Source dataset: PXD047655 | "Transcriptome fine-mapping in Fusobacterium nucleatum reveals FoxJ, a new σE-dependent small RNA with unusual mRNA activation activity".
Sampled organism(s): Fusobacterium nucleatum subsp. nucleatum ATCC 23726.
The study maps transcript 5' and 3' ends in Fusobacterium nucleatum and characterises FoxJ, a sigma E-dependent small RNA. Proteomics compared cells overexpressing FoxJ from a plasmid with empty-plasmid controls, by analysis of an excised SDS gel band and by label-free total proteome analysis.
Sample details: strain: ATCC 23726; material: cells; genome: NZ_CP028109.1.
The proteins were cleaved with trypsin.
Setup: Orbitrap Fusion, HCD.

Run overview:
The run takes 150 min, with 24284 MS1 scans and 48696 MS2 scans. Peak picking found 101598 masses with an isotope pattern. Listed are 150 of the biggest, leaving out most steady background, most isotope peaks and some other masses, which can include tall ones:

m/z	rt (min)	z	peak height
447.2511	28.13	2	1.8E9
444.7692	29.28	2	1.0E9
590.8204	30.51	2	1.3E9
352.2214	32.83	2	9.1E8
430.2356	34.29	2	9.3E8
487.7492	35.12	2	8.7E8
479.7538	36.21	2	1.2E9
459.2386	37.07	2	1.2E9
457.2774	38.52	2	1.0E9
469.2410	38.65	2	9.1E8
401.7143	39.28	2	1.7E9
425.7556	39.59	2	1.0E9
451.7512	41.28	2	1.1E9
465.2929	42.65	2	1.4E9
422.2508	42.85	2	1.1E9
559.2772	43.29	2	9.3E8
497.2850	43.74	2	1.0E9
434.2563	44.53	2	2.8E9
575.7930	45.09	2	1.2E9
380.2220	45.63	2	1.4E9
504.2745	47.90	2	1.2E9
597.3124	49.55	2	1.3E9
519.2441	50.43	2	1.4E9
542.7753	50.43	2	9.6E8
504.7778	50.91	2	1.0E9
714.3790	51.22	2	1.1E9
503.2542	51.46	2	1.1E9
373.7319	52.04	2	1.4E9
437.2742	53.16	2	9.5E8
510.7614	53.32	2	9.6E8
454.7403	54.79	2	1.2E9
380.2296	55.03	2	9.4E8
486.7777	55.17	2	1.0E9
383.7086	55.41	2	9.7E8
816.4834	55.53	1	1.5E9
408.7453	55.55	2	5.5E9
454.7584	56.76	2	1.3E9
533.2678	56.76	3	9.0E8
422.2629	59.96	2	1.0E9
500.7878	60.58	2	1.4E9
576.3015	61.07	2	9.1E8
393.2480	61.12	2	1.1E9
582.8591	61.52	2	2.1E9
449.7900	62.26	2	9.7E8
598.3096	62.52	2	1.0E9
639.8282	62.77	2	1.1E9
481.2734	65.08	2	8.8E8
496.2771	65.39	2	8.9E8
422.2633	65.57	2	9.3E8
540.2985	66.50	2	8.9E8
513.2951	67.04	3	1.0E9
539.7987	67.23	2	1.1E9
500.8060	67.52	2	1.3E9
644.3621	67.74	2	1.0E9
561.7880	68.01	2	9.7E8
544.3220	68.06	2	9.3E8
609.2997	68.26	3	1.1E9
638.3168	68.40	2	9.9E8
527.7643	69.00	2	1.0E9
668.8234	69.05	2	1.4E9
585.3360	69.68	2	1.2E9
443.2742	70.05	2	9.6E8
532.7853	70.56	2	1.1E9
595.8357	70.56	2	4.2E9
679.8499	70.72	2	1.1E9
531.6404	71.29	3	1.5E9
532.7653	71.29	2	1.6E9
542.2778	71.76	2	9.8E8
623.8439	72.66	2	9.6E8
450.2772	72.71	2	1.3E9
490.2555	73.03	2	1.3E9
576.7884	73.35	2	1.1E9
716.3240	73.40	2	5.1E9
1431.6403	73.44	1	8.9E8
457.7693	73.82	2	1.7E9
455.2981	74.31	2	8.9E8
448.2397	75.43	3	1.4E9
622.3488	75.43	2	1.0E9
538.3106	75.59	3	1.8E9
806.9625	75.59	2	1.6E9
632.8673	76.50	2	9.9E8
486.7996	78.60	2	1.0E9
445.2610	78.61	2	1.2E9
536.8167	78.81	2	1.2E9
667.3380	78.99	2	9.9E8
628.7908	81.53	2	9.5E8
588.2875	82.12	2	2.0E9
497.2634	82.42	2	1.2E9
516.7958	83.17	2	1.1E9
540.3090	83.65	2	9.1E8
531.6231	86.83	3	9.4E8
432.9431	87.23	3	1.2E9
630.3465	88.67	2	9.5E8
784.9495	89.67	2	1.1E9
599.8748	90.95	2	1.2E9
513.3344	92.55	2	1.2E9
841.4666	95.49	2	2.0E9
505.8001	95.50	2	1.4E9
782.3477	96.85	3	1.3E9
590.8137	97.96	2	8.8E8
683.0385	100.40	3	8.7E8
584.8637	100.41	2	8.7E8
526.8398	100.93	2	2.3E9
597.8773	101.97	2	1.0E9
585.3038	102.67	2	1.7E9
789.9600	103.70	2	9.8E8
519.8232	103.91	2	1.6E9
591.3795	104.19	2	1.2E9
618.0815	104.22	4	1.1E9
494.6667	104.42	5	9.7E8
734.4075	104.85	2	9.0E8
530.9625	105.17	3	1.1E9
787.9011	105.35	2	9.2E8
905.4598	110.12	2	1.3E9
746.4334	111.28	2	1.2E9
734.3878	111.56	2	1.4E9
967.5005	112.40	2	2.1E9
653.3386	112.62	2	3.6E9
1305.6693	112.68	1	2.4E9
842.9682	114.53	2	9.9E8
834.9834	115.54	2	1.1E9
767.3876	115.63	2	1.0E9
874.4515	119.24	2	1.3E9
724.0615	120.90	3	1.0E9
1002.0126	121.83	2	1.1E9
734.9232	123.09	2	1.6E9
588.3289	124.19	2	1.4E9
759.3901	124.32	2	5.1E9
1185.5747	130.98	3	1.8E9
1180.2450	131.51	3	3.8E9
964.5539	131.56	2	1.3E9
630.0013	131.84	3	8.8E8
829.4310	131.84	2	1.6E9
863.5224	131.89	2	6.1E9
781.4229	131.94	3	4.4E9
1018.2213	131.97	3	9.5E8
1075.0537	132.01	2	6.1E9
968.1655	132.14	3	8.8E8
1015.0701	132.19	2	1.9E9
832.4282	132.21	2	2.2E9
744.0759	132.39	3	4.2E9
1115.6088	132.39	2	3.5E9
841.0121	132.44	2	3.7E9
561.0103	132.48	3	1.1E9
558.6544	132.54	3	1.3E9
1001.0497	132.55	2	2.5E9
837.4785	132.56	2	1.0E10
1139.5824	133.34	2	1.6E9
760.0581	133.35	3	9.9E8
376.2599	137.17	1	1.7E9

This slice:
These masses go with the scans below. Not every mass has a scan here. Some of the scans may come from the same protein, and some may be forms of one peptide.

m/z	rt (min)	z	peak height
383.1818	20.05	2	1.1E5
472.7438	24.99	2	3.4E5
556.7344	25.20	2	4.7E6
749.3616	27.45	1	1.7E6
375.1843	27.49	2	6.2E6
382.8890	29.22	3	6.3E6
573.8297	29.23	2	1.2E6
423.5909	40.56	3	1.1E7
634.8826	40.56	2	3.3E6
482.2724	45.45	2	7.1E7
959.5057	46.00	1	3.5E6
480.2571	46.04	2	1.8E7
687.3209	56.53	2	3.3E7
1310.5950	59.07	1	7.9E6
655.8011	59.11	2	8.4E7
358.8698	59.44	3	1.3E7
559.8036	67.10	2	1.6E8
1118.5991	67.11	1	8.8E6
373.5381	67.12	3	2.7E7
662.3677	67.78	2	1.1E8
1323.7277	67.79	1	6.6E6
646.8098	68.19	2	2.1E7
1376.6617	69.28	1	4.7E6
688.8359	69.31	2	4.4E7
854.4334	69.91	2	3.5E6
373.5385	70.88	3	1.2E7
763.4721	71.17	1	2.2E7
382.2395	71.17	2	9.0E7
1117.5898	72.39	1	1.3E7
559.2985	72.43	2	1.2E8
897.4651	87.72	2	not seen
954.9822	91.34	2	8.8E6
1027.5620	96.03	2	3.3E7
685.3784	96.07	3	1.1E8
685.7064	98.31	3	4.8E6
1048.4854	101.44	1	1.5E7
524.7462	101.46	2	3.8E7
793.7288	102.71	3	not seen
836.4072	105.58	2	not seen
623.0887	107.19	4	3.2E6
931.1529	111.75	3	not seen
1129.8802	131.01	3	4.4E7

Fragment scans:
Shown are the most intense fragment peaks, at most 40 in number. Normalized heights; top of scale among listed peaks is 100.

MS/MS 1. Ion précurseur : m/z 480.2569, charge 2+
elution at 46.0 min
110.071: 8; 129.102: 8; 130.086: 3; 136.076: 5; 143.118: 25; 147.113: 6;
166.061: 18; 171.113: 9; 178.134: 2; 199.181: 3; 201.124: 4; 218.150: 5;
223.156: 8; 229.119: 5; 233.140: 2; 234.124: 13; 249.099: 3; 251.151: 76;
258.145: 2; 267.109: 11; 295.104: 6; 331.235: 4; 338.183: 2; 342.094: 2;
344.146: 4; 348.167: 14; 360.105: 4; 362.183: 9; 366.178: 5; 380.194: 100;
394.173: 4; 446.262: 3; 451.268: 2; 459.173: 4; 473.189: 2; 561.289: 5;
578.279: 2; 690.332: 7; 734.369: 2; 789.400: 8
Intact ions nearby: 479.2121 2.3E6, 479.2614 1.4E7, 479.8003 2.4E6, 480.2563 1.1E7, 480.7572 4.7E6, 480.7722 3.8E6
Plausible peptides:
  AVVEDDLAK 0.99
Protein: Porphobilinogen deaminase (hemC, D5RAQ3)
Peak identities: 147.113 -> y1; 218.150 -> y2; 331.235 -> y3; 446.262 -> y4; 561.289 -> y5; 690.332 -> y6; 789.400 -> y7; 171.113 -> b2; 129.102 -> y1-18; 130.086 -> y1-17; 201.124 -> y2-17; 143.118 -> a2

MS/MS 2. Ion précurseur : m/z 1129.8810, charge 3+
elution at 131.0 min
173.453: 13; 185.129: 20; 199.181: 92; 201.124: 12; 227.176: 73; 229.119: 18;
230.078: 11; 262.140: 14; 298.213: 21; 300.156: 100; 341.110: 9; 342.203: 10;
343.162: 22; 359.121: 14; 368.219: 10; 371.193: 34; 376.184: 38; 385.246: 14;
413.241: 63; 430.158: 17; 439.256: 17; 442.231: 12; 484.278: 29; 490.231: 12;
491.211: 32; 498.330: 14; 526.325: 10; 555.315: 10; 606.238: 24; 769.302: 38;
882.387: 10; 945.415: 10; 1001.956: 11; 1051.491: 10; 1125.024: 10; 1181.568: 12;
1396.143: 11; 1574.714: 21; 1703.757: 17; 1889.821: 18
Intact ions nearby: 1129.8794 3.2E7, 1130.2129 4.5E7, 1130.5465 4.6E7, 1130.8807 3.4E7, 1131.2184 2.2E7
Plausible peptides:
  LLADLAAENDLFVIADEPYREFIYDDNDK 0.99
Protein: Aminotransferase (aspC, D5RCE4)
Peak identities: 262.140 -> y2; 376.184 -> y3; 491.211 -> y4; 606.238 -> y5; 769.302 -> y6; 882.387 -> y7; 1574.714 -> y12; 1703.757 -> y13; 1889.821 -> y15; 945.415 -> y15^2+; 1001.956 -> y16^2+; 1051.491 -> y17^2+; 1125.024 -> y18^2+; 1181.568 -> y19^2+; 1396.143 -> y23^2+; 227.176 -> b2; 298.213 -> b3; 413.241 -> b4; 526.325 -> b5; 199.181 -> a2; 385.246 -> a4; 498.330 -> a5; 185.129 -> int LA; 201.124 -> int DL-28; 229.119 -> int DL; 230.078 -> int ND; 300.156 -> int LAD; 341.110 -> int END-18; 343.162 -> int NDL; 359.121 -> int END; 371.193 -> int ADLA; 430.158 -> int AEND; 490.231 -> int NDLF

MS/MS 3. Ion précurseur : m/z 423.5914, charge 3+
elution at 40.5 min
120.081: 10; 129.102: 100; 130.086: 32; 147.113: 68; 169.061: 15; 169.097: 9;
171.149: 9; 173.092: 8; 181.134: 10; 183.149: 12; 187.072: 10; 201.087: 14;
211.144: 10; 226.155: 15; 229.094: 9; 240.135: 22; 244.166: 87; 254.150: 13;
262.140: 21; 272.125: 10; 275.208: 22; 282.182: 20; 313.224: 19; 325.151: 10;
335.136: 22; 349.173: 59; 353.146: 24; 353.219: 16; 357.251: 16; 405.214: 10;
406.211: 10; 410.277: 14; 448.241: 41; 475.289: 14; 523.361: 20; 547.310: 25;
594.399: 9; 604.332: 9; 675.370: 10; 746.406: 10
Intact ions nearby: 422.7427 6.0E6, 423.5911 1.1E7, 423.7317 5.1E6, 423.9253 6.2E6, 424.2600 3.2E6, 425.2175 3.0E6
Plausible peptides:
  KLAPLAAEAEKK 0.99
Protein: Aminotransferase (aspC, D5RCE4)
Peak identities: 147.113 -> y1; 275.208 -> y2; 475.289 -> y4; 604.332 -> y5; 675.370 -> y6; 746.406 -> y7; 313.224 -> b3; 410.277 -> b4; 523.361 -> b5; 594.399 -> b6; 129.102 -> y1-18; 130.086 -> y1-17; 272.125 -> int AAE; 282.182 -> int LAP; 353.219 -> int APLA

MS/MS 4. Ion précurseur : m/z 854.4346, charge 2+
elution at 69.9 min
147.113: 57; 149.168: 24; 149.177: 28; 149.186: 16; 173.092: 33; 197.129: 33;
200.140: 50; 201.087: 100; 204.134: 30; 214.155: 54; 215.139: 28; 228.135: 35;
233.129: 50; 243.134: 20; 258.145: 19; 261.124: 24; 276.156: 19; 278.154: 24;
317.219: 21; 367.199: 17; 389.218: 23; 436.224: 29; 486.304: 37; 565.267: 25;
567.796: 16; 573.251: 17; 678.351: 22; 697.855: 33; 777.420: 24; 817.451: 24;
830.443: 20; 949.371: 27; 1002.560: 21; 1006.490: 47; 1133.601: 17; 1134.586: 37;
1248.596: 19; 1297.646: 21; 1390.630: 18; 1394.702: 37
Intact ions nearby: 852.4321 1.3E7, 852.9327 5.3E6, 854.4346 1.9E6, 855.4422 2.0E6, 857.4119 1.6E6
Plausible peptides:
  AELPYKNDVIEGTMK 0.99
Protein: MORN repeat protein (HMPREF0397_1519, D5RE84)
Peak identities: 147.113 -> y1; 278.154 -> y2; 436.224 -> y4; 565.267 -> y5; 678.351 -> y6; 777.420 -> y7; 1006.490 -> y9; 1134.586 -> y10; 567.796 -> y10^2+; 1297.646 -> y11; 1394.702 -> y12; 697.855 -> y12^2+; 201.087 -> b2; 173.092 -> a2; 215.139 -> int EL-28; 233.129 -> int PY-28; 243.134 -> int EL; 261.124 -> int PY; 389.218 -> int PYK

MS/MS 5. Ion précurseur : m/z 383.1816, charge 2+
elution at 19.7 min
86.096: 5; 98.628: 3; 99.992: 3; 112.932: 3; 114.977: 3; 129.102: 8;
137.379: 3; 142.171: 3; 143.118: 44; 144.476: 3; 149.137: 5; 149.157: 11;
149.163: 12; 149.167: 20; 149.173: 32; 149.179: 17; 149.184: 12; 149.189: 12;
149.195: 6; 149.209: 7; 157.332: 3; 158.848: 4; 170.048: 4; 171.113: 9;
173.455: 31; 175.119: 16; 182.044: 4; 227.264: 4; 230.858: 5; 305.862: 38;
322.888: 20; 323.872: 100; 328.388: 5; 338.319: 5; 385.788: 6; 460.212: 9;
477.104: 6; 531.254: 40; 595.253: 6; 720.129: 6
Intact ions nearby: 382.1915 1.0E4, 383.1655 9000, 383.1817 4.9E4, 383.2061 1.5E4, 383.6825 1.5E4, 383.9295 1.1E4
Plausible peptides:
  AVASM[Oxidation]DR 0.80
Protein: Nickel transporter (HMPREF0397_1681, D5REP6), if the peptide is right
Peak identities: 175.119 -> y1; 595.253 -> y5; 171.113 -> b2; 460.212 -> y4-64; 531.254 -> y5-64; 143.118 -> a2

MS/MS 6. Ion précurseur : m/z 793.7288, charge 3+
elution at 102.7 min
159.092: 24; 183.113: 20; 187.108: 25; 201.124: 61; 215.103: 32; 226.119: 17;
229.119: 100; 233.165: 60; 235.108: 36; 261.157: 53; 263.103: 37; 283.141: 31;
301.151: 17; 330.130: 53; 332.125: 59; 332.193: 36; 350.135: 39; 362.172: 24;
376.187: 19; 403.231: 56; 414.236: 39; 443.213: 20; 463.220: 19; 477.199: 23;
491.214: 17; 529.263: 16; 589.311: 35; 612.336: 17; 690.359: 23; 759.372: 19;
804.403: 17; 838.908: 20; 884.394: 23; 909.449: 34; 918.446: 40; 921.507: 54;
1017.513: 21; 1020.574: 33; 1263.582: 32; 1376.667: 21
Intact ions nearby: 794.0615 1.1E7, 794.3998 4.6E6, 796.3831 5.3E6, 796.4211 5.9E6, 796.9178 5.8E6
Plausible peptides:
  IDVDFIN[Deamidated]GKIDMVNNTWAANK 0.95
Protein: Nickel transporter (HMPREF0397_1681, D5REP6)
Peak identities: 261.157 -> y2; 332.193 -> y3; 403.231 -> y4; 589.311 -> y5; 690.359 -> y6; 804.403 -> y7; 918.446 -> y8; 1017.513 -> y9; 1263.582 -> y11; 1376.667 -> y12; 838.908 -> y15^2+; 229.119 -> b2; 443.213 -> b4; 201.124 -> a2; 187.108 -> int DV-28; 215.103 -> int DV; 235.108 -> int DF-28; 263.103 -> int DF; 301.151 -> int N[Deamidated]GK; 330.130 -> int DVD; 362.172 -> int VDF; 376.187 -> int DFI; 414.236 -> int IN[Deamidated]GK; 477.199 -> int DVDF; 491.214 -> int DFIN[Deamidated]; 159.092 -> imm W

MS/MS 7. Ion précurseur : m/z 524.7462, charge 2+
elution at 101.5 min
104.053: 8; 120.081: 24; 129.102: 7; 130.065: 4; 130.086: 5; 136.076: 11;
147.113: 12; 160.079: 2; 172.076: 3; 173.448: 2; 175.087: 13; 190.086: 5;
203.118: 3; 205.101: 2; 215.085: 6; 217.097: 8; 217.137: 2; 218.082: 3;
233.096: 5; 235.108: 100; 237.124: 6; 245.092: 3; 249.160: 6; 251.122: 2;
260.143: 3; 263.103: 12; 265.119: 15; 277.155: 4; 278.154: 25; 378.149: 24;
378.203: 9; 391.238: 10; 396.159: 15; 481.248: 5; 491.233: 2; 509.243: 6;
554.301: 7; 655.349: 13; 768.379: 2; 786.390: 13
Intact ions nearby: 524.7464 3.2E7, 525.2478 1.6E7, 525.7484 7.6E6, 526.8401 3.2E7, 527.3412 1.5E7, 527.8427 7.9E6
Plausible peptides:
  DFMTYIMK 0.99
Protein: Aminotransferase (aspC, D5RCE4)
Peak identities: 147.113 -> y1; 278.154 -> y2; 391.238 -> y3; 554.301 -> y4; 655.349 -> y5; 786.390 -> y6; 263.103 -> b2; 129.102 -> y1-18; 130.086 -> y1-17; 260.143 -> y2-18; 768.379 -> y6-18; 245.092 -> b2-18; 235.108 -> a2; 205.101 -> int MT-28; 215.085 -> int MT-18; 233.096 -> int MT; 237.124 -> int TY-28; 249.160 -> int YI-28; 265.119 -> int TY; 277.155 -> int YI; 378.149 -> int MTY-18; 378.203 -> int TYI; 396.159 -> int MTY; 509.243 -> int MTYI; 104.053 -> imm M; 120.081 -> imm F; 136.076 -> imm Y

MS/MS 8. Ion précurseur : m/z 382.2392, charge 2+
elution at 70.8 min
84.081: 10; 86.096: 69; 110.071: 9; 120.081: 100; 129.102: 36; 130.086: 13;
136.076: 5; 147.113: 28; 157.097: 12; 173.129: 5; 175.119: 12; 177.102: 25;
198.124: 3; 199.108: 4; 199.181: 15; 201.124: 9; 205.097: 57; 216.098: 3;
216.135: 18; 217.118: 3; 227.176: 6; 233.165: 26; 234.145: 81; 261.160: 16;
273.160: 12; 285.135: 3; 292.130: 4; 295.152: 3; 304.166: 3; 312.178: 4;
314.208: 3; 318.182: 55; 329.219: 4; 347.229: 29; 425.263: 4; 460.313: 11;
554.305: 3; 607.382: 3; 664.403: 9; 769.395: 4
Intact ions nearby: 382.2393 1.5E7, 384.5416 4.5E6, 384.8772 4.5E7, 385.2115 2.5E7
Plausible peptides:
  VGFLISK 0.99
Protein: Aminotransferase (aspC, D5RCE4)
Peak identities: 147.113 -> y1; 234.145 -> y2; 347.229 -> y3; 460.313 -> y4; 607.382 -> y5; 664.403 -> y6; 157.097 -> b2; 304.166 -> b3; 130.086 -> y1-17; 216.135 -> y2-18; 217.118 -> y2-17; 329.219 -> y3-18; 129.102 -> a2; 173.129 -> int IS-28; 177.102 -> int GF-28; 199.181 -> int LI-28; 201.124 -> int IS; 205.097 -> int GF; 227.176 -> int LI; 233.165 -> int FL-28; 261.160 -> int FL; 314.208 -> int LIS; 318.182 -> int GFL; 84.081 -> imm K-17; 86.096 -> imm L/I; 120.081 -> imm F

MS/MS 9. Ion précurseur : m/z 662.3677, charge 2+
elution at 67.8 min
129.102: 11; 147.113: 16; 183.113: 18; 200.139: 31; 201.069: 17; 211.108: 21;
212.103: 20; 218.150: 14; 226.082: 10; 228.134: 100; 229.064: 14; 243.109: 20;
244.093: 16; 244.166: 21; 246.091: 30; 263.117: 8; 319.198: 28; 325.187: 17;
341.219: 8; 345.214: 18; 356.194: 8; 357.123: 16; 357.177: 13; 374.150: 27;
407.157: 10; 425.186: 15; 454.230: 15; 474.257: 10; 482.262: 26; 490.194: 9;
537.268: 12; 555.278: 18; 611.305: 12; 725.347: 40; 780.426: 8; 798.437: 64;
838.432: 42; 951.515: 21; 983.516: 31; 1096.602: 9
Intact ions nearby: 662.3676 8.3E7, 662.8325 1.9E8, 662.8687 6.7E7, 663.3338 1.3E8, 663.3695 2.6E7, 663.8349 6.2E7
Plausible peptides:
  LNIGQPNIETPK 0.99
Protein: Aminotransferase (aspC, D5RCE4)
Peak identities: 147.113 -> y1; 244.166 -> y2; 345.214 -> y3; 474.257 -> y4; 798.437 -> y7; 983.516 -> y9; 1096.602 -> y10; 228.134 -> b2; 341.219 -> b3; 129.102 -> y1-18; 780.426 -> y7-18; 211.108 -> b2-17; 200.139 -> a2; 325.187 -> int PNI; 357.177 -> int NIE; 454.230 -> int PNIE; 555.278 -> int PNIET
Looks chimeric with: MNQLINEYTAK (2+, m/z 662.83): 218.150 -> y2; 246.091 -> b2; 319.198 -> y3; 374.150 -> b3; 482.262 -> y4; 611.305 -> y5; 725.347 -> y6; 838.432 -> y7; 951.515 -> y8

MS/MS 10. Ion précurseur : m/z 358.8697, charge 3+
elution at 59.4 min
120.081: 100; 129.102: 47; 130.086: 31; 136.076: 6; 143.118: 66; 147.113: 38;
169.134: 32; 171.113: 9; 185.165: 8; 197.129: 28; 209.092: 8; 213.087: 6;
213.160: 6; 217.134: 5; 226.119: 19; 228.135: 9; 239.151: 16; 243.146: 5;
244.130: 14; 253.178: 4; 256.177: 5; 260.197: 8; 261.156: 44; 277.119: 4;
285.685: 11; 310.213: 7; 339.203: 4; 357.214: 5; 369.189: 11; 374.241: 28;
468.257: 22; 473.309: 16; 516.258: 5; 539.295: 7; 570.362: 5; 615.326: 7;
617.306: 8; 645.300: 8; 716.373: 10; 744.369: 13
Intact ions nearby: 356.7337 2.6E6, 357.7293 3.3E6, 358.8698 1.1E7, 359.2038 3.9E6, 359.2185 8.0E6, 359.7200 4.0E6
Plausible peptides:
  AVRPDFEIK 0.98
Protein: Porphobilinogen deaminase (hemC, D5RAQ3)
Peak identities: 147.113 -> y1; 260.197 -> y2; 171.113 -> b2; 539.295 -> b5; 129.102 -> y1-18; 130.086 -> y1-17; 143.118 -> a2; 369.189 -> int RPD; 468.257 -> int VRPD; 516.258 -> int RPDF; 120.081 -> imm F

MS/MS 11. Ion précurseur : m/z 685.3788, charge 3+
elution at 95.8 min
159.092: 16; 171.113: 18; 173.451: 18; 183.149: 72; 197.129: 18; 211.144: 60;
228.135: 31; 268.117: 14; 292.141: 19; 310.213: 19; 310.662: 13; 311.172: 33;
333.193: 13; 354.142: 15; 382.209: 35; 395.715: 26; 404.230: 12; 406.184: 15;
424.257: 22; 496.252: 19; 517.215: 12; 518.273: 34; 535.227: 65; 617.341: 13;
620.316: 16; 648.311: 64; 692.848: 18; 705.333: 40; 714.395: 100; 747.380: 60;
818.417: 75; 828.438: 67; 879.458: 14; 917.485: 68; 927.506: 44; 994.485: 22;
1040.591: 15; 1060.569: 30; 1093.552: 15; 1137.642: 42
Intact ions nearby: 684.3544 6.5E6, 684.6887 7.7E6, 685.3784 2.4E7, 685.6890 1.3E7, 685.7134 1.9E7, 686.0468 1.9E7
Plausible peptides:
  VAPGHNEIVPLVNPVNAWK 0.99
Protein: Nickel transporter (HMPREF0397_1681, D5REP6)
Peak identities: 333.193 -> y2; 404.230 -> y3; 518.273 -> y4; 617.341 -> y5; 714.395 -> y6; 828.438 -> y7; 927.506 -> y8; 1040.591 -> y9; 1137.642 -> y10; 171.113 -> b2; 705.333 -> b7; 818.417 -> b8; 917.485 -> b9; 183.149 -> int PL-28; 197.129 -> int VP; 211.144 -> int PL; 292.141 -> int PGH; 310.213 -> int IVP; 311.172 -> int VNP; 382.209 -> int PVNA; 406.184 -> int PGHN; 424.257 -> int PLVN; 535.227 -> int PGHNE; 648.311 -> int PGHNEI; 159.092 -> imm W

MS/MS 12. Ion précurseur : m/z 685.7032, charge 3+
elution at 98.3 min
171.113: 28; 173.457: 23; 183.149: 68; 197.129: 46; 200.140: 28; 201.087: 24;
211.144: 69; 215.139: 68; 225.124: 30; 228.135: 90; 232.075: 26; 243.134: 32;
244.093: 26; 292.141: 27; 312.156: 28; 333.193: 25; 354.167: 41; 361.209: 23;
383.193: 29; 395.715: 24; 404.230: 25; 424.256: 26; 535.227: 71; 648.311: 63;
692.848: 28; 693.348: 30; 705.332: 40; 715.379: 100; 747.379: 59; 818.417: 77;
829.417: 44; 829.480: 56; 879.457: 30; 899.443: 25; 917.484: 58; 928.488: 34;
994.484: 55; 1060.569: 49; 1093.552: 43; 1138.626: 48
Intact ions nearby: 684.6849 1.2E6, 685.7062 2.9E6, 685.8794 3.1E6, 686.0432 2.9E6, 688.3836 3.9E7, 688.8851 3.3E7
Relative to scan 11, the neutral mass is about 0.97 Da heavier. The peaks in common include scan 11's b2, b7, b8, b9, y2 and y3. Moved by the same mass: scan 11's y6 to 715.379, y7 to 829.417, y8 to 928.488, y10 to 1138.626.
Plausible peptides:
  VAPGHNEIVPLVNPVN[Deamidated]AWK 0.95
Protein: Nickel transporter (HMPREF0397_1681, D5REP6)
Peak identities: 333.193 -> y2; 404.230 -> y3; 715.379 -> y6; 829.417 -> y7; 928.488 -> y8; 1138.626 -> y10; 171.113 -> b2; 705.332 -> b7; 818.417 -> b8; 917.484 -> b9; 292.141 -> int PGH; 312.156 -> int PVN[Deamidated]; 383.193 -> int PVN[Deamidated]A; 424.256 -> int PLVN; 535.227 -> int PGHNE; 648.311 -> int PGHNEI

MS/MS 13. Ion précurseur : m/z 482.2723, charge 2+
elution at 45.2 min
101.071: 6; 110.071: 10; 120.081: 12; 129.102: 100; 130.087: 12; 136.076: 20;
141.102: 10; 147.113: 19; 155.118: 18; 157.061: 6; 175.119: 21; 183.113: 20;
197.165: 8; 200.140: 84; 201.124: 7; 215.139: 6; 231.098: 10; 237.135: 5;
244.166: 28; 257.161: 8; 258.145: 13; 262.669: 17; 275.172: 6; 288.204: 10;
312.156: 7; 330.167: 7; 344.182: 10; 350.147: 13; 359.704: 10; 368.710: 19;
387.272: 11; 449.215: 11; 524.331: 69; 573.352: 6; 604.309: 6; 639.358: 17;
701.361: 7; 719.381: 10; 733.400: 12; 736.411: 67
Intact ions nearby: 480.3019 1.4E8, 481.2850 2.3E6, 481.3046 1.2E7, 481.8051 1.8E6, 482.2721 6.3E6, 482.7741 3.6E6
Plausible peptides:
  NIPDHVIR 0.99
Protein: Aminotransferase (aspC, D5RCE4)
Peak identities: 175.119 -> y1; 288.204 -> y2; 387.272 -> y3; 524.331 -> y4; 262.669 -> y4^2+; 639.358 -> y5; 736.411 -> y6; 368.710 -> y6^2+; 719.381 -> y6-17; 359.704 -> y6-18^2+; 200.140 -> a2; 237.135 -> int HV; 350.147 -> int PDH; 449.215 -> int PDHV; 110.071 -> imm H

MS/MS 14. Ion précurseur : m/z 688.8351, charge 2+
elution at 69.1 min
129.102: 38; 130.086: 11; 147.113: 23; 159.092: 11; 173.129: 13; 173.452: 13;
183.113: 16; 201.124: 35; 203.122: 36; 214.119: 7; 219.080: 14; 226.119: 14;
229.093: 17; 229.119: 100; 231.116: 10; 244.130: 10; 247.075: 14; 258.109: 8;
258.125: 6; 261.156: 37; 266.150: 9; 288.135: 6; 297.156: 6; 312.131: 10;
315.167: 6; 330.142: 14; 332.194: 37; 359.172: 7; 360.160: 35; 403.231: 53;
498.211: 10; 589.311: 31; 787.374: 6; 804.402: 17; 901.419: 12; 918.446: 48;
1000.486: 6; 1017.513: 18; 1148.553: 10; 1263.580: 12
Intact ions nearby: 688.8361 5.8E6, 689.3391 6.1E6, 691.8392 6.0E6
Against scan 6, this peptide measures about 1002.51 Da lighter. Recurring here: that scan's y2, y3, y4, y5, y7, y8, y9 and y11.
Plausible peptides:
  IDMVNNTWAANK 0.99
Protein: Nickel transporter (HMPREF0397_1681, D5REP6)
Peak identities: 147.113 -> y1; 261.156 -> y2; 332.194 -> y3; 403.231 -> y4; 589.311 -> y5; 804.402 -> y7; 918.446 -> y8; 1017.513 -> y9; 1148.553 -> y10; 1263.580 -> y11; 229.119 -> b2; 360.160 -> b3; 129.102 -> y1-18; 130.086 -> y1-17; 244.130 -> y2-17; 315.167 -> y3-17; 787.374 -> y7-17; 901.419 -> y8-17; 1000.486 -> y9-17; 201.124 -> a2; 203.122 -> int MV-28; 214.119 -> int VN; 219.080 -> int DM-28; 229.093 -> int NN; 231.116 -> int MV; 247.075 -> int DM; 258.125 -> int WA; 288.135 -> int TW; 312.131 -> int NNT-18; 330.142 -> int NNT; 359.172 -> int TWA; 159.092 -> imm W

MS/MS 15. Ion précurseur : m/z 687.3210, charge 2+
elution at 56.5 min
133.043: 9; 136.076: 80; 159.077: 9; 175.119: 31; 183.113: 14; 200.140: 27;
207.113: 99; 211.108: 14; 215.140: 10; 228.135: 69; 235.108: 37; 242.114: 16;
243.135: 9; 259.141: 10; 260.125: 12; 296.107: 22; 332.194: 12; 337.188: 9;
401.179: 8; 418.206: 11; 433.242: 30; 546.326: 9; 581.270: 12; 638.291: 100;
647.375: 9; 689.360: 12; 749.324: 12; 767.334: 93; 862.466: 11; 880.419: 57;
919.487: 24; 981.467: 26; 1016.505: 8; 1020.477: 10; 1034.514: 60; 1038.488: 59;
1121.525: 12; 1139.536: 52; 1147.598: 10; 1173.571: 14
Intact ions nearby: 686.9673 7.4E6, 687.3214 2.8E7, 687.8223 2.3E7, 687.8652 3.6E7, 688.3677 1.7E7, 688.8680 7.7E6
Plausible peptides:
  AYTGTLEGYNER 0.99
Protein: MORN repeat protein (HMPREF0397_1519, D5RE84)
Peak identities: 175.119 -> y1; 418.206 -> y3; 581.270 -> y4; 638.291 -> y5; 767.334 -> y6; 880.419 -> y7; 981.467 -> y8; 1038.488 -> y9; 1139.536 -> y10; 235.108 -> b2; 401.179 -> y3-17; 749.324 -> y6-18; 1020.477 -> y9-18; 1121.525 -> y10-18; 207.113 -> a2; 159.077 -> int TG; 215.140 -> int TL; 242.114 -> int TGT-18; 243.135 -> int LE; 260.125 -> int TGT; 136.076 -> imm Y

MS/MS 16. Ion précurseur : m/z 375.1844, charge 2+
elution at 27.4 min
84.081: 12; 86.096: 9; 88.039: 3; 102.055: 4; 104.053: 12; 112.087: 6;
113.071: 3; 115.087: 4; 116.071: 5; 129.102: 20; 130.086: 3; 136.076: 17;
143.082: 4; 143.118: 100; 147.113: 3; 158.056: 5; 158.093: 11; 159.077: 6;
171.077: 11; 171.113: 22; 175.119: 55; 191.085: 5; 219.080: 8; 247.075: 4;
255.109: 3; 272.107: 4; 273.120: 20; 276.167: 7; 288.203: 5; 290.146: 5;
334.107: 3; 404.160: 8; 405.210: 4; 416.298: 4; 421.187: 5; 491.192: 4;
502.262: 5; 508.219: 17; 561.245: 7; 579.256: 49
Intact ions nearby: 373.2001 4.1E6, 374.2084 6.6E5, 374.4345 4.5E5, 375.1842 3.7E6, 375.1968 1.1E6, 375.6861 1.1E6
Plausible peptides:
  AVASMDR 0.99
Protein: Nickel transporter (HMPREF0397_1681, D5REP6)
Peak identities: 175.119 -> y1; 290.146 -> y2; 421.187 -> y3; 508.219 -> y4; 579.256 -> y5; 171.113 -> b2; 158.093 -> y1-17; 273.120 -> y2-17; 404.160 -> y3-17; 491.192 -> y4-17; 561.245 -> y5-18; 143.118 -> a2; 159.077 -> int AS; 191.085 -> int SM-28; 219.080 -> int SM; 247.075 -> int MD; 334.107 -> int SMD; 88.039 -> imm D; 104.053 -> imm M; 112.087 -> imm R-17

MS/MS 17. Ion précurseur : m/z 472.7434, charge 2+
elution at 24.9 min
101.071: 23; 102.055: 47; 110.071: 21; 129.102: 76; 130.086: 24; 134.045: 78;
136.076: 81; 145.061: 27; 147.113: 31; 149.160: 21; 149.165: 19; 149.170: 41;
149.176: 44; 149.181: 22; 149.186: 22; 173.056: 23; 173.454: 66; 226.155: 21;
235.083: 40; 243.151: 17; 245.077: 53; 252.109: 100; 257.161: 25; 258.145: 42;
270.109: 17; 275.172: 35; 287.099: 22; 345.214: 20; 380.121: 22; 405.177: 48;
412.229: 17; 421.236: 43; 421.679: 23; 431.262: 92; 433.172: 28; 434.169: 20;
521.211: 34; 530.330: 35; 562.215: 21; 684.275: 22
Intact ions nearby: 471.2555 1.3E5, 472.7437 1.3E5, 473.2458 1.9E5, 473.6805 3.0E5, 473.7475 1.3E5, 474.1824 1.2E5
Plausible peptides:
  DGNQVGVQK 0.99
Protein: MORN repeat protein (HMPREF0397_1519, D5RE84)
Peak identities: 147.113 -> y1; 275.172 -> y2; 431.262 -> y4; 530.330 -> y5; 173.056 -> b2; 287.099 -> b3; 129.102 -> y1-18; 130.086 -> y1-17; 257.161 -> y2-18; 258.145 -> y2-17; 145.061 -> a2; 101.071 -> imm Q

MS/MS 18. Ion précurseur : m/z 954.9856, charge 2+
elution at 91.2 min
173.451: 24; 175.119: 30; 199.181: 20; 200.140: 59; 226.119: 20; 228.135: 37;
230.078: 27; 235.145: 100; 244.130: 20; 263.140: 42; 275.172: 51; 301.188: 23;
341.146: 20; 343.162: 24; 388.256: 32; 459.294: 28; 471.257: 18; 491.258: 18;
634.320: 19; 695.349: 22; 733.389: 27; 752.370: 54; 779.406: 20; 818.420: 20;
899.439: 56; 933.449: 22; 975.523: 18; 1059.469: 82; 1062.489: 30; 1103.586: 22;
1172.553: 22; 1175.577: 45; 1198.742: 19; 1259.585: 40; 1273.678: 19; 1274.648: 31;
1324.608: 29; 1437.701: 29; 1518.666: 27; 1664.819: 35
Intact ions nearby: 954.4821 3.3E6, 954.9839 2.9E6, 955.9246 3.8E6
Plausible peptides: no peptide assigned
A peptide near this m/z would explain some peaks: YVESGDSLC[Carbamidomethyl]FGGFTTNR (2+, m/z 955.43): 175.119 -> y1; 263.140 -> b2; 491.258 -> y4; 695.349 -> y6; 752.370 -> y7; 899.439 -> y8; 1059.469 -> y9; 1172.553 -> y10; 1259.585 -> y11; 1518.666 -> y14

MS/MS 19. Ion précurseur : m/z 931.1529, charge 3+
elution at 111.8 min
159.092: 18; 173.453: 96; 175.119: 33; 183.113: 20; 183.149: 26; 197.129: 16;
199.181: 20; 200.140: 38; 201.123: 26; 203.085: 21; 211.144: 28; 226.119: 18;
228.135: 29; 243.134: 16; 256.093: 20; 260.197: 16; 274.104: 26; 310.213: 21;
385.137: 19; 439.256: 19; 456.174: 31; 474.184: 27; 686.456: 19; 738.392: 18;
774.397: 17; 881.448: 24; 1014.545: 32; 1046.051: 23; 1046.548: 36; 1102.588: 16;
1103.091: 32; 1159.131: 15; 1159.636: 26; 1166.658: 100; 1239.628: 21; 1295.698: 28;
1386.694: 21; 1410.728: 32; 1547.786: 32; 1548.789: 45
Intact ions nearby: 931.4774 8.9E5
Plausible peptides: no reliable match

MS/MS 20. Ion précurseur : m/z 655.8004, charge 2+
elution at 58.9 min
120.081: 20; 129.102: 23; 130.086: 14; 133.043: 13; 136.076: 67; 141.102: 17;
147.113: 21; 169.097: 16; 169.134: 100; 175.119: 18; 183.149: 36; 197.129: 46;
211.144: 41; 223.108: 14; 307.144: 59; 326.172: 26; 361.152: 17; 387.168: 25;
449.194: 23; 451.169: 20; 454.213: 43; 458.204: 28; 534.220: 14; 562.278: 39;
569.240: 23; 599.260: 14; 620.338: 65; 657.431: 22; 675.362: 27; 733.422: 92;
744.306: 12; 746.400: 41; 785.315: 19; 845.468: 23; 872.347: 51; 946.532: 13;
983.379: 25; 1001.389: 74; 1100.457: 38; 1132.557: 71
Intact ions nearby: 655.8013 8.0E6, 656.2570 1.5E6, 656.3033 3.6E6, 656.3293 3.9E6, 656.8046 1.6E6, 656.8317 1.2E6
Plausible peptides:
  LPVESSEDFC[Carbamidomethyl]K 0.99
Protein: Aminotransferase (aspC, D5RCE4)
Peak identities: 147.113 -> y1; 307.144 -> y2; 454.213 -> y3; 569.240 -> y4; 785.315 -> y6; 872.347 -> y7; 1001.389 -> y8; 1100.457 -> y9; 599.260 -> y10^2+; 211.144 -> b2; 129.102 -> y1-18; 130.086 -> y1-17; 983.379 -> y8-18; 183.149 -> a2; 326.172 -> int PVE; 120.081 -> imm F; 133.043 -> imm C(cam)

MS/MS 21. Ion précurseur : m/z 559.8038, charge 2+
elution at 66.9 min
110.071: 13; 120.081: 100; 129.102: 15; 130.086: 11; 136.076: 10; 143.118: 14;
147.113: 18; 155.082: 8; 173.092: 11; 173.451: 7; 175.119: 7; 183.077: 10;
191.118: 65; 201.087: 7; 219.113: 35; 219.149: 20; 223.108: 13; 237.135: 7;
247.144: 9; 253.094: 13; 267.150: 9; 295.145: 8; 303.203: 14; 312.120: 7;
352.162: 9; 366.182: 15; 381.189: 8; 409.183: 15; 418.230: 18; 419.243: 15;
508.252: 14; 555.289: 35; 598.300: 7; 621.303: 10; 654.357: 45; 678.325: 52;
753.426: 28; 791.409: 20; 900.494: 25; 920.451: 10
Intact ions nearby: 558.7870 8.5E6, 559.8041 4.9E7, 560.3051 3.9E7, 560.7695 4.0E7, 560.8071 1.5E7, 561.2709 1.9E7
Plausible peptides:
  AFFVVHDGVK 0.99
Protein: Nickel transporter (HMPREF0397_1681, D5REP6)
Peak identities: 147.113 -> y1; 303.203 -> y3; 418.230 -> y4; 555.289 -> y5; 654.357 -> y6; 753.426 -> y7; 900.494 -> y8; 219.113 -> b2; 366.182 -> b3; 129.102 -> y1-18; 130.086 -> y1-17; 191.118 -> a2; 219.149 -> int FV-28; 237.135 -> int VH; 247.144 -> int FV; 253.094 -> int HD; 267.150 -> int FF-28; 295.145 -> int FF; 352.162 -> int VHD; 409.183 -> int VHDG; 110.071 -> imm H; 120.081 -> imm F
Looks chimeric with: EAELGSDLMR (2+, m/z 560.77): 175.119 -> y1; 201.087 -> b2; 419.243 -> y3; 621.303 -> y5; 678.325 -> y6; 791.409 -> y7; 920.451 -> y8

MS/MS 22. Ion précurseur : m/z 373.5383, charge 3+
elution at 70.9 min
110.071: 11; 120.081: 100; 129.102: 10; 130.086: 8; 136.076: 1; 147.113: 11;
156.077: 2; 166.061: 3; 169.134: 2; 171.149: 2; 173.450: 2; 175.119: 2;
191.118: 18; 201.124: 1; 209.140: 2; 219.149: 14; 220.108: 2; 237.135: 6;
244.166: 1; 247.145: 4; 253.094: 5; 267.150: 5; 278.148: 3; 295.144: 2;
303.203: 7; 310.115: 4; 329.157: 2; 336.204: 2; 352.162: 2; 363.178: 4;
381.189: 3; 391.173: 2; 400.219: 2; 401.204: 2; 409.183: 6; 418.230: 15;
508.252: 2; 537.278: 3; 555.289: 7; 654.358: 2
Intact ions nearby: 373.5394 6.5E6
Same neutral mass as scan 21, in a different charge state, but 4 min later. The peaks in common include that scan's y1, y3, y4, y5 and y6.
Plausible peptides:
  AFFVVHDGVK 0.99
Protein: Nickel transporter (HMPREF0397_1681, D5REP6)
Peak identities: 147.113 -> y1; 303.203 -> y3; 418.230 -> y4; 555.289 -> y5; 278.148 -> y5^2+; 654.358 -> y6; 129.102 -> y1-18; 130.086 -> y1-17; 400.219 -> y4-18; 401.204 -> y4-17; 537.278 -> y5-18; 191.118 -> a2; 209.140 -> int VH-28; 219.149 -> int FV-28; 237.135 -> int VH; 247.145 -> int FV; 253.094 -> int HD; 267.150 -> int FF-28; 295.144 -> int FF; 310.115 -> int HDG; 336.204 -> int VVH; 352.162 -> int VHD; 409.183 -> int VHDG; 110.071 -> imm H; 120.081 -> imm F

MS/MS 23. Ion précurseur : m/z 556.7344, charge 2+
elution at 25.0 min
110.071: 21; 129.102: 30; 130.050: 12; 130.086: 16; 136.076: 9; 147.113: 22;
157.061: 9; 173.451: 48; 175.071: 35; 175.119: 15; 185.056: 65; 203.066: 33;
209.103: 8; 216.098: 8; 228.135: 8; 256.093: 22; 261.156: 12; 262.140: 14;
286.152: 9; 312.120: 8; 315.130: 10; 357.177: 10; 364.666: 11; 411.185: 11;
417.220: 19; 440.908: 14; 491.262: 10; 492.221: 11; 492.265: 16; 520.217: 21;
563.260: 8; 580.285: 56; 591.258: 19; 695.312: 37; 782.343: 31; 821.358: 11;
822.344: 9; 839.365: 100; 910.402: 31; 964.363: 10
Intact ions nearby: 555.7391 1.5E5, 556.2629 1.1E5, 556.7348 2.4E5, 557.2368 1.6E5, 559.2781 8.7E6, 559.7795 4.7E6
Plausible peptides:
  DSAGSDYNQR 0.99
Protein: Nickel transporter (HMPREF0397_1681, D5REP6)
Peak identities: 175.119 -> y1; 417.220 -> y3; 580.285 -> y4; 695.312 -> y5; 782.343 -> y6; 839.365 -> y7; 910.402 -> y8; 203.066 -> b2; 286.152 -> y2-17; 563.260 -> y4-17; 821.358 -> y7-18; 822.344 -> y7-17; 411.185 -> y7-18^2+; 185.056 -> b2-18; 256.093 -> b3-18; 175.071 -> a2; 216.098 -> int SAG; 136.076 -> imm Y

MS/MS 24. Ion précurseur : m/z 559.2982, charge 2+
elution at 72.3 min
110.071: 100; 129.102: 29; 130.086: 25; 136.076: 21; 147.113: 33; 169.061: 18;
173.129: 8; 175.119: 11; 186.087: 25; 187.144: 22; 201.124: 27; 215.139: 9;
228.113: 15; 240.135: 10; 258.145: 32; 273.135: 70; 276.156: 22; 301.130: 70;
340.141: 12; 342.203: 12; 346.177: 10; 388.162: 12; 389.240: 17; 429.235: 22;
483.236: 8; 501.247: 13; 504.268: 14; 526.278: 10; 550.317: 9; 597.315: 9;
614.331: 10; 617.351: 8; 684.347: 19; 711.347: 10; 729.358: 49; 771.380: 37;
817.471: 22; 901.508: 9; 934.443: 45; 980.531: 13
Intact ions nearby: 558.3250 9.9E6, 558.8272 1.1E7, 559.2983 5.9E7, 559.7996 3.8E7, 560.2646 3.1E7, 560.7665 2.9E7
Plausible peptides:
  HYSLLDIEK 0.99
Protein: Aminotransferase (aspC, D5RCE4)
Peak identities: 147.113 -> y1; 276.156 -> y2; 389.240 -> y3; 504.268 -> y4; 617.351 -> y5; 817.471 -> y7; 980.531 -> y8; 301.130 -> b2; 388.162 -> b3; 501.247 -> b4; 614.331 -> b5; 729.358 -> b6; 129.102 -> y1-18; 130.086 -> y1-17; 258.145 -> y2-18; 483.236 -> b4-18; 711.347 -> b6-18; 273.135 -> a2; 173.129 -> int SL-28; 201.124 -> int SL; 342.203 -> int LLD; 429.235 -> int SLLD; 110.071 -> imm H; 136.076 -> imm Y

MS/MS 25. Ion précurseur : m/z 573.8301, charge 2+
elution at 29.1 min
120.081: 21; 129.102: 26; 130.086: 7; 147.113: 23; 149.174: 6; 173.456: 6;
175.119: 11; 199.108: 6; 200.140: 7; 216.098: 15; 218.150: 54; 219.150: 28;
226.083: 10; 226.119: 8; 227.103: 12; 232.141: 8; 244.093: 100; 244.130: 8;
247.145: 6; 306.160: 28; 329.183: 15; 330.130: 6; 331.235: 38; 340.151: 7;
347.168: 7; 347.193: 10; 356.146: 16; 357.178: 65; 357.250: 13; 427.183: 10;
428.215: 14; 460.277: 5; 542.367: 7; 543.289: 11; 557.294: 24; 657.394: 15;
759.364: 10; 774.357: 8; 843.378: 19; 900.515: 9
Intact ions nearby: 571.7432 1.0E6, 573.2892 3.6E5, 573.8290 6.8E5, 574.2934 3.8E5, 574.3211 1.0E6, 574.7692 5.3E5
Plausible peptides:
  FVDKDGKPIK 0.99
Protein: Nickel transporter (HMPREF0397_1681, D5REP6)
Peak identities: 147.113 -> y1; 357.250 -> y3; 542.367 -> y5; 657.394 -> y6; 900.515 -> y8; 247.145 -> b2; 129.102 -> y1-18; 130.086 -> y1-17; 219.150 -> a2; 120.081 -> imm F

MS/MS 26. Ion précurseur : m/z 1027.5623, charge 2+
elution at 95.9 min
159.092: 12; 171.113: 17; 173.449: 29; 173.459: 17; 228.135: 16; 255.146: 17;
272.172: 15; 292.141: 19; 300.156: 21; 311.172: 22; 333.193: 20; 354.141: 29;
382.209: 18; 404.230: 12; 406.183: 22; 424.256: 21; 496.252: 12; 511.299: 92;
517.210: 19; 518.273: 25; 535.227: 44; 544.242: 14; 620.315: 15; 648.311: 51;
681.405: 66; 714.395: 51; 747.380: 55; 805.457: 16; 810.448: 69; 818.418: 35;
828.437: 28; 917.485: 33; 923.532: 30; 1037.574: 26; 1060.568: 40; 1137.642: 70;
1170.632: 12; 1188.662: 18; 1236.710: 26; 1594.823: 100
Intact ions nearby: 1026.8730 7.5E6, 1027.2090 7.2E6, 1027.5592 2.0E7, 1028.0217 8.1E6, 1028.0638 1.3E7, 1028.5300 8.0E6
The same neutral mass as scan 11, at another charge and at about the same time. Recurring here: scan 11's b8, b9, y2, y3, y4, y6, y7 and y10.
Plausible peptides:
  VAPGHNEIVPLVNPVNAWK 0.90
Protein: Nickel transporter (HMPREF0397_1681, D5REP6)
Peak identities: 333.193 -> y2; 404.230 -> y3; 518.273 -> y4; 714.395 -> y6; 828.437 -> y7; 1137.642 -> y10; 1236.710 -> y11; 171.113 -> b2; 818.418 -> b8; 917.485 -> b9; 292.141 -> int PGH; 311.172 -> int VNP; 382.209 -> int PVNA; 406.183 -> int PGHN; 424.256 -> int PLVN; 535.227 -> int PGHNE; 648.311 -> int PGHNEI; 159.092 -> imm W

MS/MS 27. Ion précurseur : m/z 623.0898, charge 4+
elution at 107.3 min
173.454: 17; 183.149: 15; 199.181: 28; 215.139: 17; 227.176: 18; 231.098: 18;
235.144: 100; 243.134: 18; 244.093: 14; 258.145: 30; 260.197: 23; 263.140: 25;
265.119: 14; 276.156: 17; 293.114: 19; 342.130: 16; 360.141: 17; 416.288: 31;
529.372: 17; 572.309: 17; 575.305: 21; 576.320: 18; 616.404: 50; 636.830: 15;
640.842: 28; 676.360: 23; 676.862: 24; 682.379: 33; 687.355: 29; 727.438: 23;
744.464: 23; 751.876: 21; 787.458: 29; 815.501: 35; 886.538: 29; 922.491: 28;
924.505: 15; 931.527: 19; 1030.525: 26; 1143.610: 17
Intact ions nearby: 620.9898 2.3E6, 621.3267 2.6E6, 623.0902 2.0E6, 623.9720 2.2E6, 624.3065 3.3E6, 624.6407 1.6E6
Plausible peptides: no peptide assigned

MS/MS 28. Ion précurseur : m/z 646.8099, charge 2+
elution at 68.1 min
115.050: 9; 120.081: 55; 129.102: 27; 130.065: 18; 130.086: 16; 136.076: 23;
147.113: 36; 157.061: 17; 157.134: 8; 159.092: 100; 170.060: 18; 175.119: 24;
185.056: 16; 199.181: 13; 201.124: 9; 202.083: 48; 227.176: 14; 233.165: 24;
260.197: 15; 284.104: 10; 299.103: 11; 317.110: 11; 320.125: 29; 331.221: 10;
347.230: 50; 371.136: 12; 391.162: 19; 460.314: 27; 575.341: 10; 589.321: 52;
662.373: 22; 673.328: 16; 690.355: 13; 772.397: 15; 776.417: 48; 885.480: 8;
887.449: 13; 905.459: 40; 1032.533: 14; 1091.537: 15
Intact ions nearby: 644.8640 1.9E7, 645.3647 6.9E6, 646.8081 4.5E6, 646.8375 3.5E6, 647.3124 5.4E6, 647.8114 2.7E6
Plausible peptides:
  SNWENSDISLK 0.99
Protein: Porphobilinogen deaminase (hemC, D5RAQ3)
Peak identities: 147.113 -> y1; 260.197 -> y2; 347.230 -> y3; 460.314 -> y4; 575.341 -> y5; 662.373 -> y6; 776.417 -> y7; 905.459 -> y8; 1091.537 -> y9; 202.083 -> b2; 129.102 -> y1-18; 130.086 -> y1-17; 887.449 -> y8-18; 185.056 -> b2-17; 371.136 -> b3-17; 201.124 -> int IS; 317.110 -> int NSD; 159.092 -> imm W

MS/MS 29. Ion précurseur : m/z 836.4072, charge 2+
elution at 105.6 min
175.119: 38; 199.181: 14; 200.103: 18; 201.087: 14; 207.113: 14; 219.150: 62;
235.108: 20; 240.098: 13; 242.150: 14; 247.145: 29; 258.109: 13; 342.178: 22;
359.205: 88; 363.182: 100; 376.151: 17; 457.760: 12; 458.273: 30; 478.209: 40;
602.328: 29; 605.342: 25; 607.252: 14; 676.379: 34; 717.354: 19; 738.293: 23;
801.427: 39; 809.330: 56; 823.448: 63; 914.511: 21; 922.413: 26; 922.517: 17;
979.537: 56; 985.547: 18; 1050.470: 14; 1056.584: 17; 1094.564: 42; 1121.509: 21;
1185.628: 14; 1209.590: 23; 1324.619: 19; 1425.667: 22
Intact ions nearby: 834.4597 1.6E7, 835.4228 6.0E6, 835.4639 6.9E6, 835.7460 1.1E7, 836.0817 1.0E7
Plausible peptides:
  VFTDDN[Deamidated]GVFAFVPSR 0.99
Protein: Nickel transporter (HMPREF0397_1681, D5REP6)
Peak identities: 175.119 -> y1; 359.205 -> y3; 458.273 -> y4; 605.342 -> y5; 676.379 -> y6; 823.448 -> y7; 922.517 -> y8; 979.537 -> y9; 1094.564 -> y10; 1209.590 -> y11; 1324.619 -> y12; 1425.667 -> y13; 247.145 -> b2; 342.178 -> y3-17; 219.150 -> a2

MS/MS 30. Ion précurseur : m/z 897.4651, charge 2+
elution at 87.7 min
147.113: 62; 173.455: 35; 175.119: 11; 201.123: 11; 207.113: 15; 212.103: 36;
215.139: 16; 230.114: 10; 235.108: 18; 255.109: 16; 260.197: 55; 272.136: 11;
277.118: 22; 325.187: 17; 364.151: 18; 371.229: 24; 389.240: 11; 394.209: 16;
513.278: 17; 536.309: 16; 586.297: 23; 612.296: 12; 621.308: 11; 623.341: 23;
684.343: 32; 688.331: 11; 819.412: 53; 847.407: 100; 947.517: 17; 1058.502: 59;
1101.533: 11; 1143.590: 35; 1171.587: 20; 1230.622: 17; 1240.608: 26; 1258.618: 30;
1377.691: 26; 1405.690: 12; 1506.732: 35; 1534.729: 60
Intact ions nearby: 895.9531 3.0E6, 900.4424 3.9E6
Plausible peptides:
  DRLQGNYPNLSFEIK 0.99
Protein: Porphobilinogen deaminase (hemC, D5RAQ3)
Peak identities: 147.113 -> y1; 260.197 -> y2; 389.240 -> y3; 536.309 -> y4; 623.341 -> y5; 947.517 -> y8; 272.136 -> b2; 513.278 -> b4; 684.343 -> b6; 847.407 -> b7; 1058.502 -> b9; 1171.587 -> b10; 586.297 -> b10^2+; 1258.618 -> b11; 1405.690 -> b12; 1534.729 -> b13; 371.229 -> y3-18; 255.109 -> b2-17; 1240.608 -> b11-18; 819.412 -> a7; 1143.590 -> a10; 1230.622 -> a11; 1377.691 -> a12; 1506.732 -> a13; 201.123 -> int LS; 207.113 -> int SF-28; 212.103 -> int PN; 235.108 -> int SF; 277.118 -> int FE; 325.187 -> int PNL; 364.151 -> int SFE; 688.331 -> int PNLSFE

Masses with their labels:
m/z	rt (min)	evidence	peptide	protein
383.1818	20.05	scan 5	AVASM[Oxidation]DR (uncertain)	Nickel transporter (D5REP6), if the peptide is right
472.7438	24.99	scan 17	DGNQVGVQK	MORN repeat protein (D5RE84)
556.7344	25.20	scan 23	DSAGSDYNQR	Nickel transporter (D5REP6)
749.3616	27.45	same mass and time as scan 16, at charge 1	AVASMDR	Nickel transporter (D5REP6)
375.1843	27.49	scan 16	AVASMDR	Nickel transporter (D5REP6)
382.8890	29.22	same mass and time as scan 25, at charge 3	FVDKDGKPIK	Nickel transporter (D5REP6)
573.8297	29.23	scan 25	FVDKDGKPIK	Nickel transporter (D5REP6)
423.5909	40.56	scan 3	KLAPLAAEAEKK	aspC
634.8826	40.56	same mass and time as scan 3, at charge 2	KLAPLAAEAEKK	aspC
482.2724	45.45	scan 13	NIPDHVIR	aspC
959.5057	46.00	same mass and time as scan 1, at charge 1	AVVEDDLAK	hemC
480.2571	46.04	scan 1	AVVEDDLAK	hemC
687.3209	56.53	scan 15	AYTGTLEGYNER	MORN repeat protein (D5RE84)
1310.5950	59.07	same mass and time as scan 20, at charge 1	LPVESSEDFC[Carbamidomethyl]K	aspC
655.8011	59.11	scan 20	LPVESSEDFC[Carbamidomethyl]K	aspC
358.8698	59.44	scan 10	AVRPDFEIK	hemC
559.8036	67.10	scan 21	AFFVVHDGVK	Nickel transporter (D5REP6)
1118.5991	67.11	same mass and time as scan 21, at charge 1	AFFVVHDGVK	Nickel transporter (D5REP6)
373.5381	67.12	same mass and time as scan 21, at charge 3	AFFVVHDGVK	Nickel transporter (D5REP6)
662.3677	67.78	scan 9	LNIGQPNIETPK	aspC
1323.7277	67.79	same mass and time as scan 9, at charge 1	LNIGQPNIETPK	aspC
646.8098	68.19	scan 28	SNWENSDISLK	hemC
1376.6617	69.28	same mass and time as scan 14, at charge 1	IDMVNNTWAANK	Nickel transporter (D5REP6)
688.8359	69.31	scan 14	IDMVNNTWAANK	Nickel transporter (D5REP6)
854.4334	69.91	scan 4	AELPYKNDVIEGTMK	MORN repeat protein (D5RE84)
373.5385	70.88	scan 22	AFFVVHDGVK	Nickel transporter (D5REP6)
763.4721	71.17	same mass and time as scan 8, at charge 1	VGFLISK	aspC
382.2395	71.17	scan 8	VGFLISK	aspC
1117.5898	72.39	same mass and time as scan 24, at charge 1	HYSLLDIEK	aspC
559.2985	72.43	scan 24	HYSLLDIEK	aspC
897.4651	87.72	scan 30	DRLQGNYPNLSFEIK	hemC
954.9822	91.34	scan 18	unknown	-
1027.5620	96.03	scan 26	VAPGHNEIVPLVNPVNAWK	Nickel transporter (D5REP6)
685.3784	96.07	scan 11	VAPGHNEIVPLVNPVNAWK	Nickel transporter (D5REP6)
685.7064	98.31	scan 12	VAPGHNEIVPLVNPVN[Deamidated]AWK	Nickel transporter (D5REP6)
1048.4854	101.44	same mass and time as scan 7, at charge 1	DFMTYIMK	aspC
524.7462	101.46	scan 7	DFMTYIMK	aspC
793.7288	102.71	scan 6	IDVDFIN[Deamidated]GKIDMVNNTWAANK	Nickel transporter (D5REP6)
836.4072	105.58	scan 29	VFTDDN[Deamidated]GVFAFVPSR	Nickel transporter (D5REP6)
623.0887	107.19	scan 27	unknown	-
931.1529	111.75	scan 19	unknown	-
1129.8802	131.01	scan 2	LLADLAAENDLFVIADEPYREFIYDDNDK	aspC

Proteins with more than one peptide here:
- Scans 1, 10, 28 and 30: 4 peptides of Porphobilinogen deaminase (hemC, D5RAQ3). These scans cover residues 24-38, 50-60, 138-146 and 272-280 of its 298 residues.
- Scans 2, 3, 7, 8, 9, 13, 20 and 24: 8 peptides of Aminotransferase (aspC, D5RCE4). These scans cover residues 17-28, 35-46, 54-61, 186-223, 245-251, 254-261 and 327-337 of its 396 residues.
- Scans 4, 15 and 17: 3 peptides of MORN repeat protein (HMPREF0397_1519, D5RE84). These scans cover residues 43-54, 89-97 and 107-121 of its 189 residues.
- Scans 6, 11, 12, 14, 16, 21, 22, 23, 25, 26 and 29: 8 peptides of Nickel transporter (HMPREF0397_1681, D5REP6). These scans cover residues 69-78, 143-171, 179-188, 192-212, 221-235 and 243-249 of its 264 residues. Scan 5 may belong here too.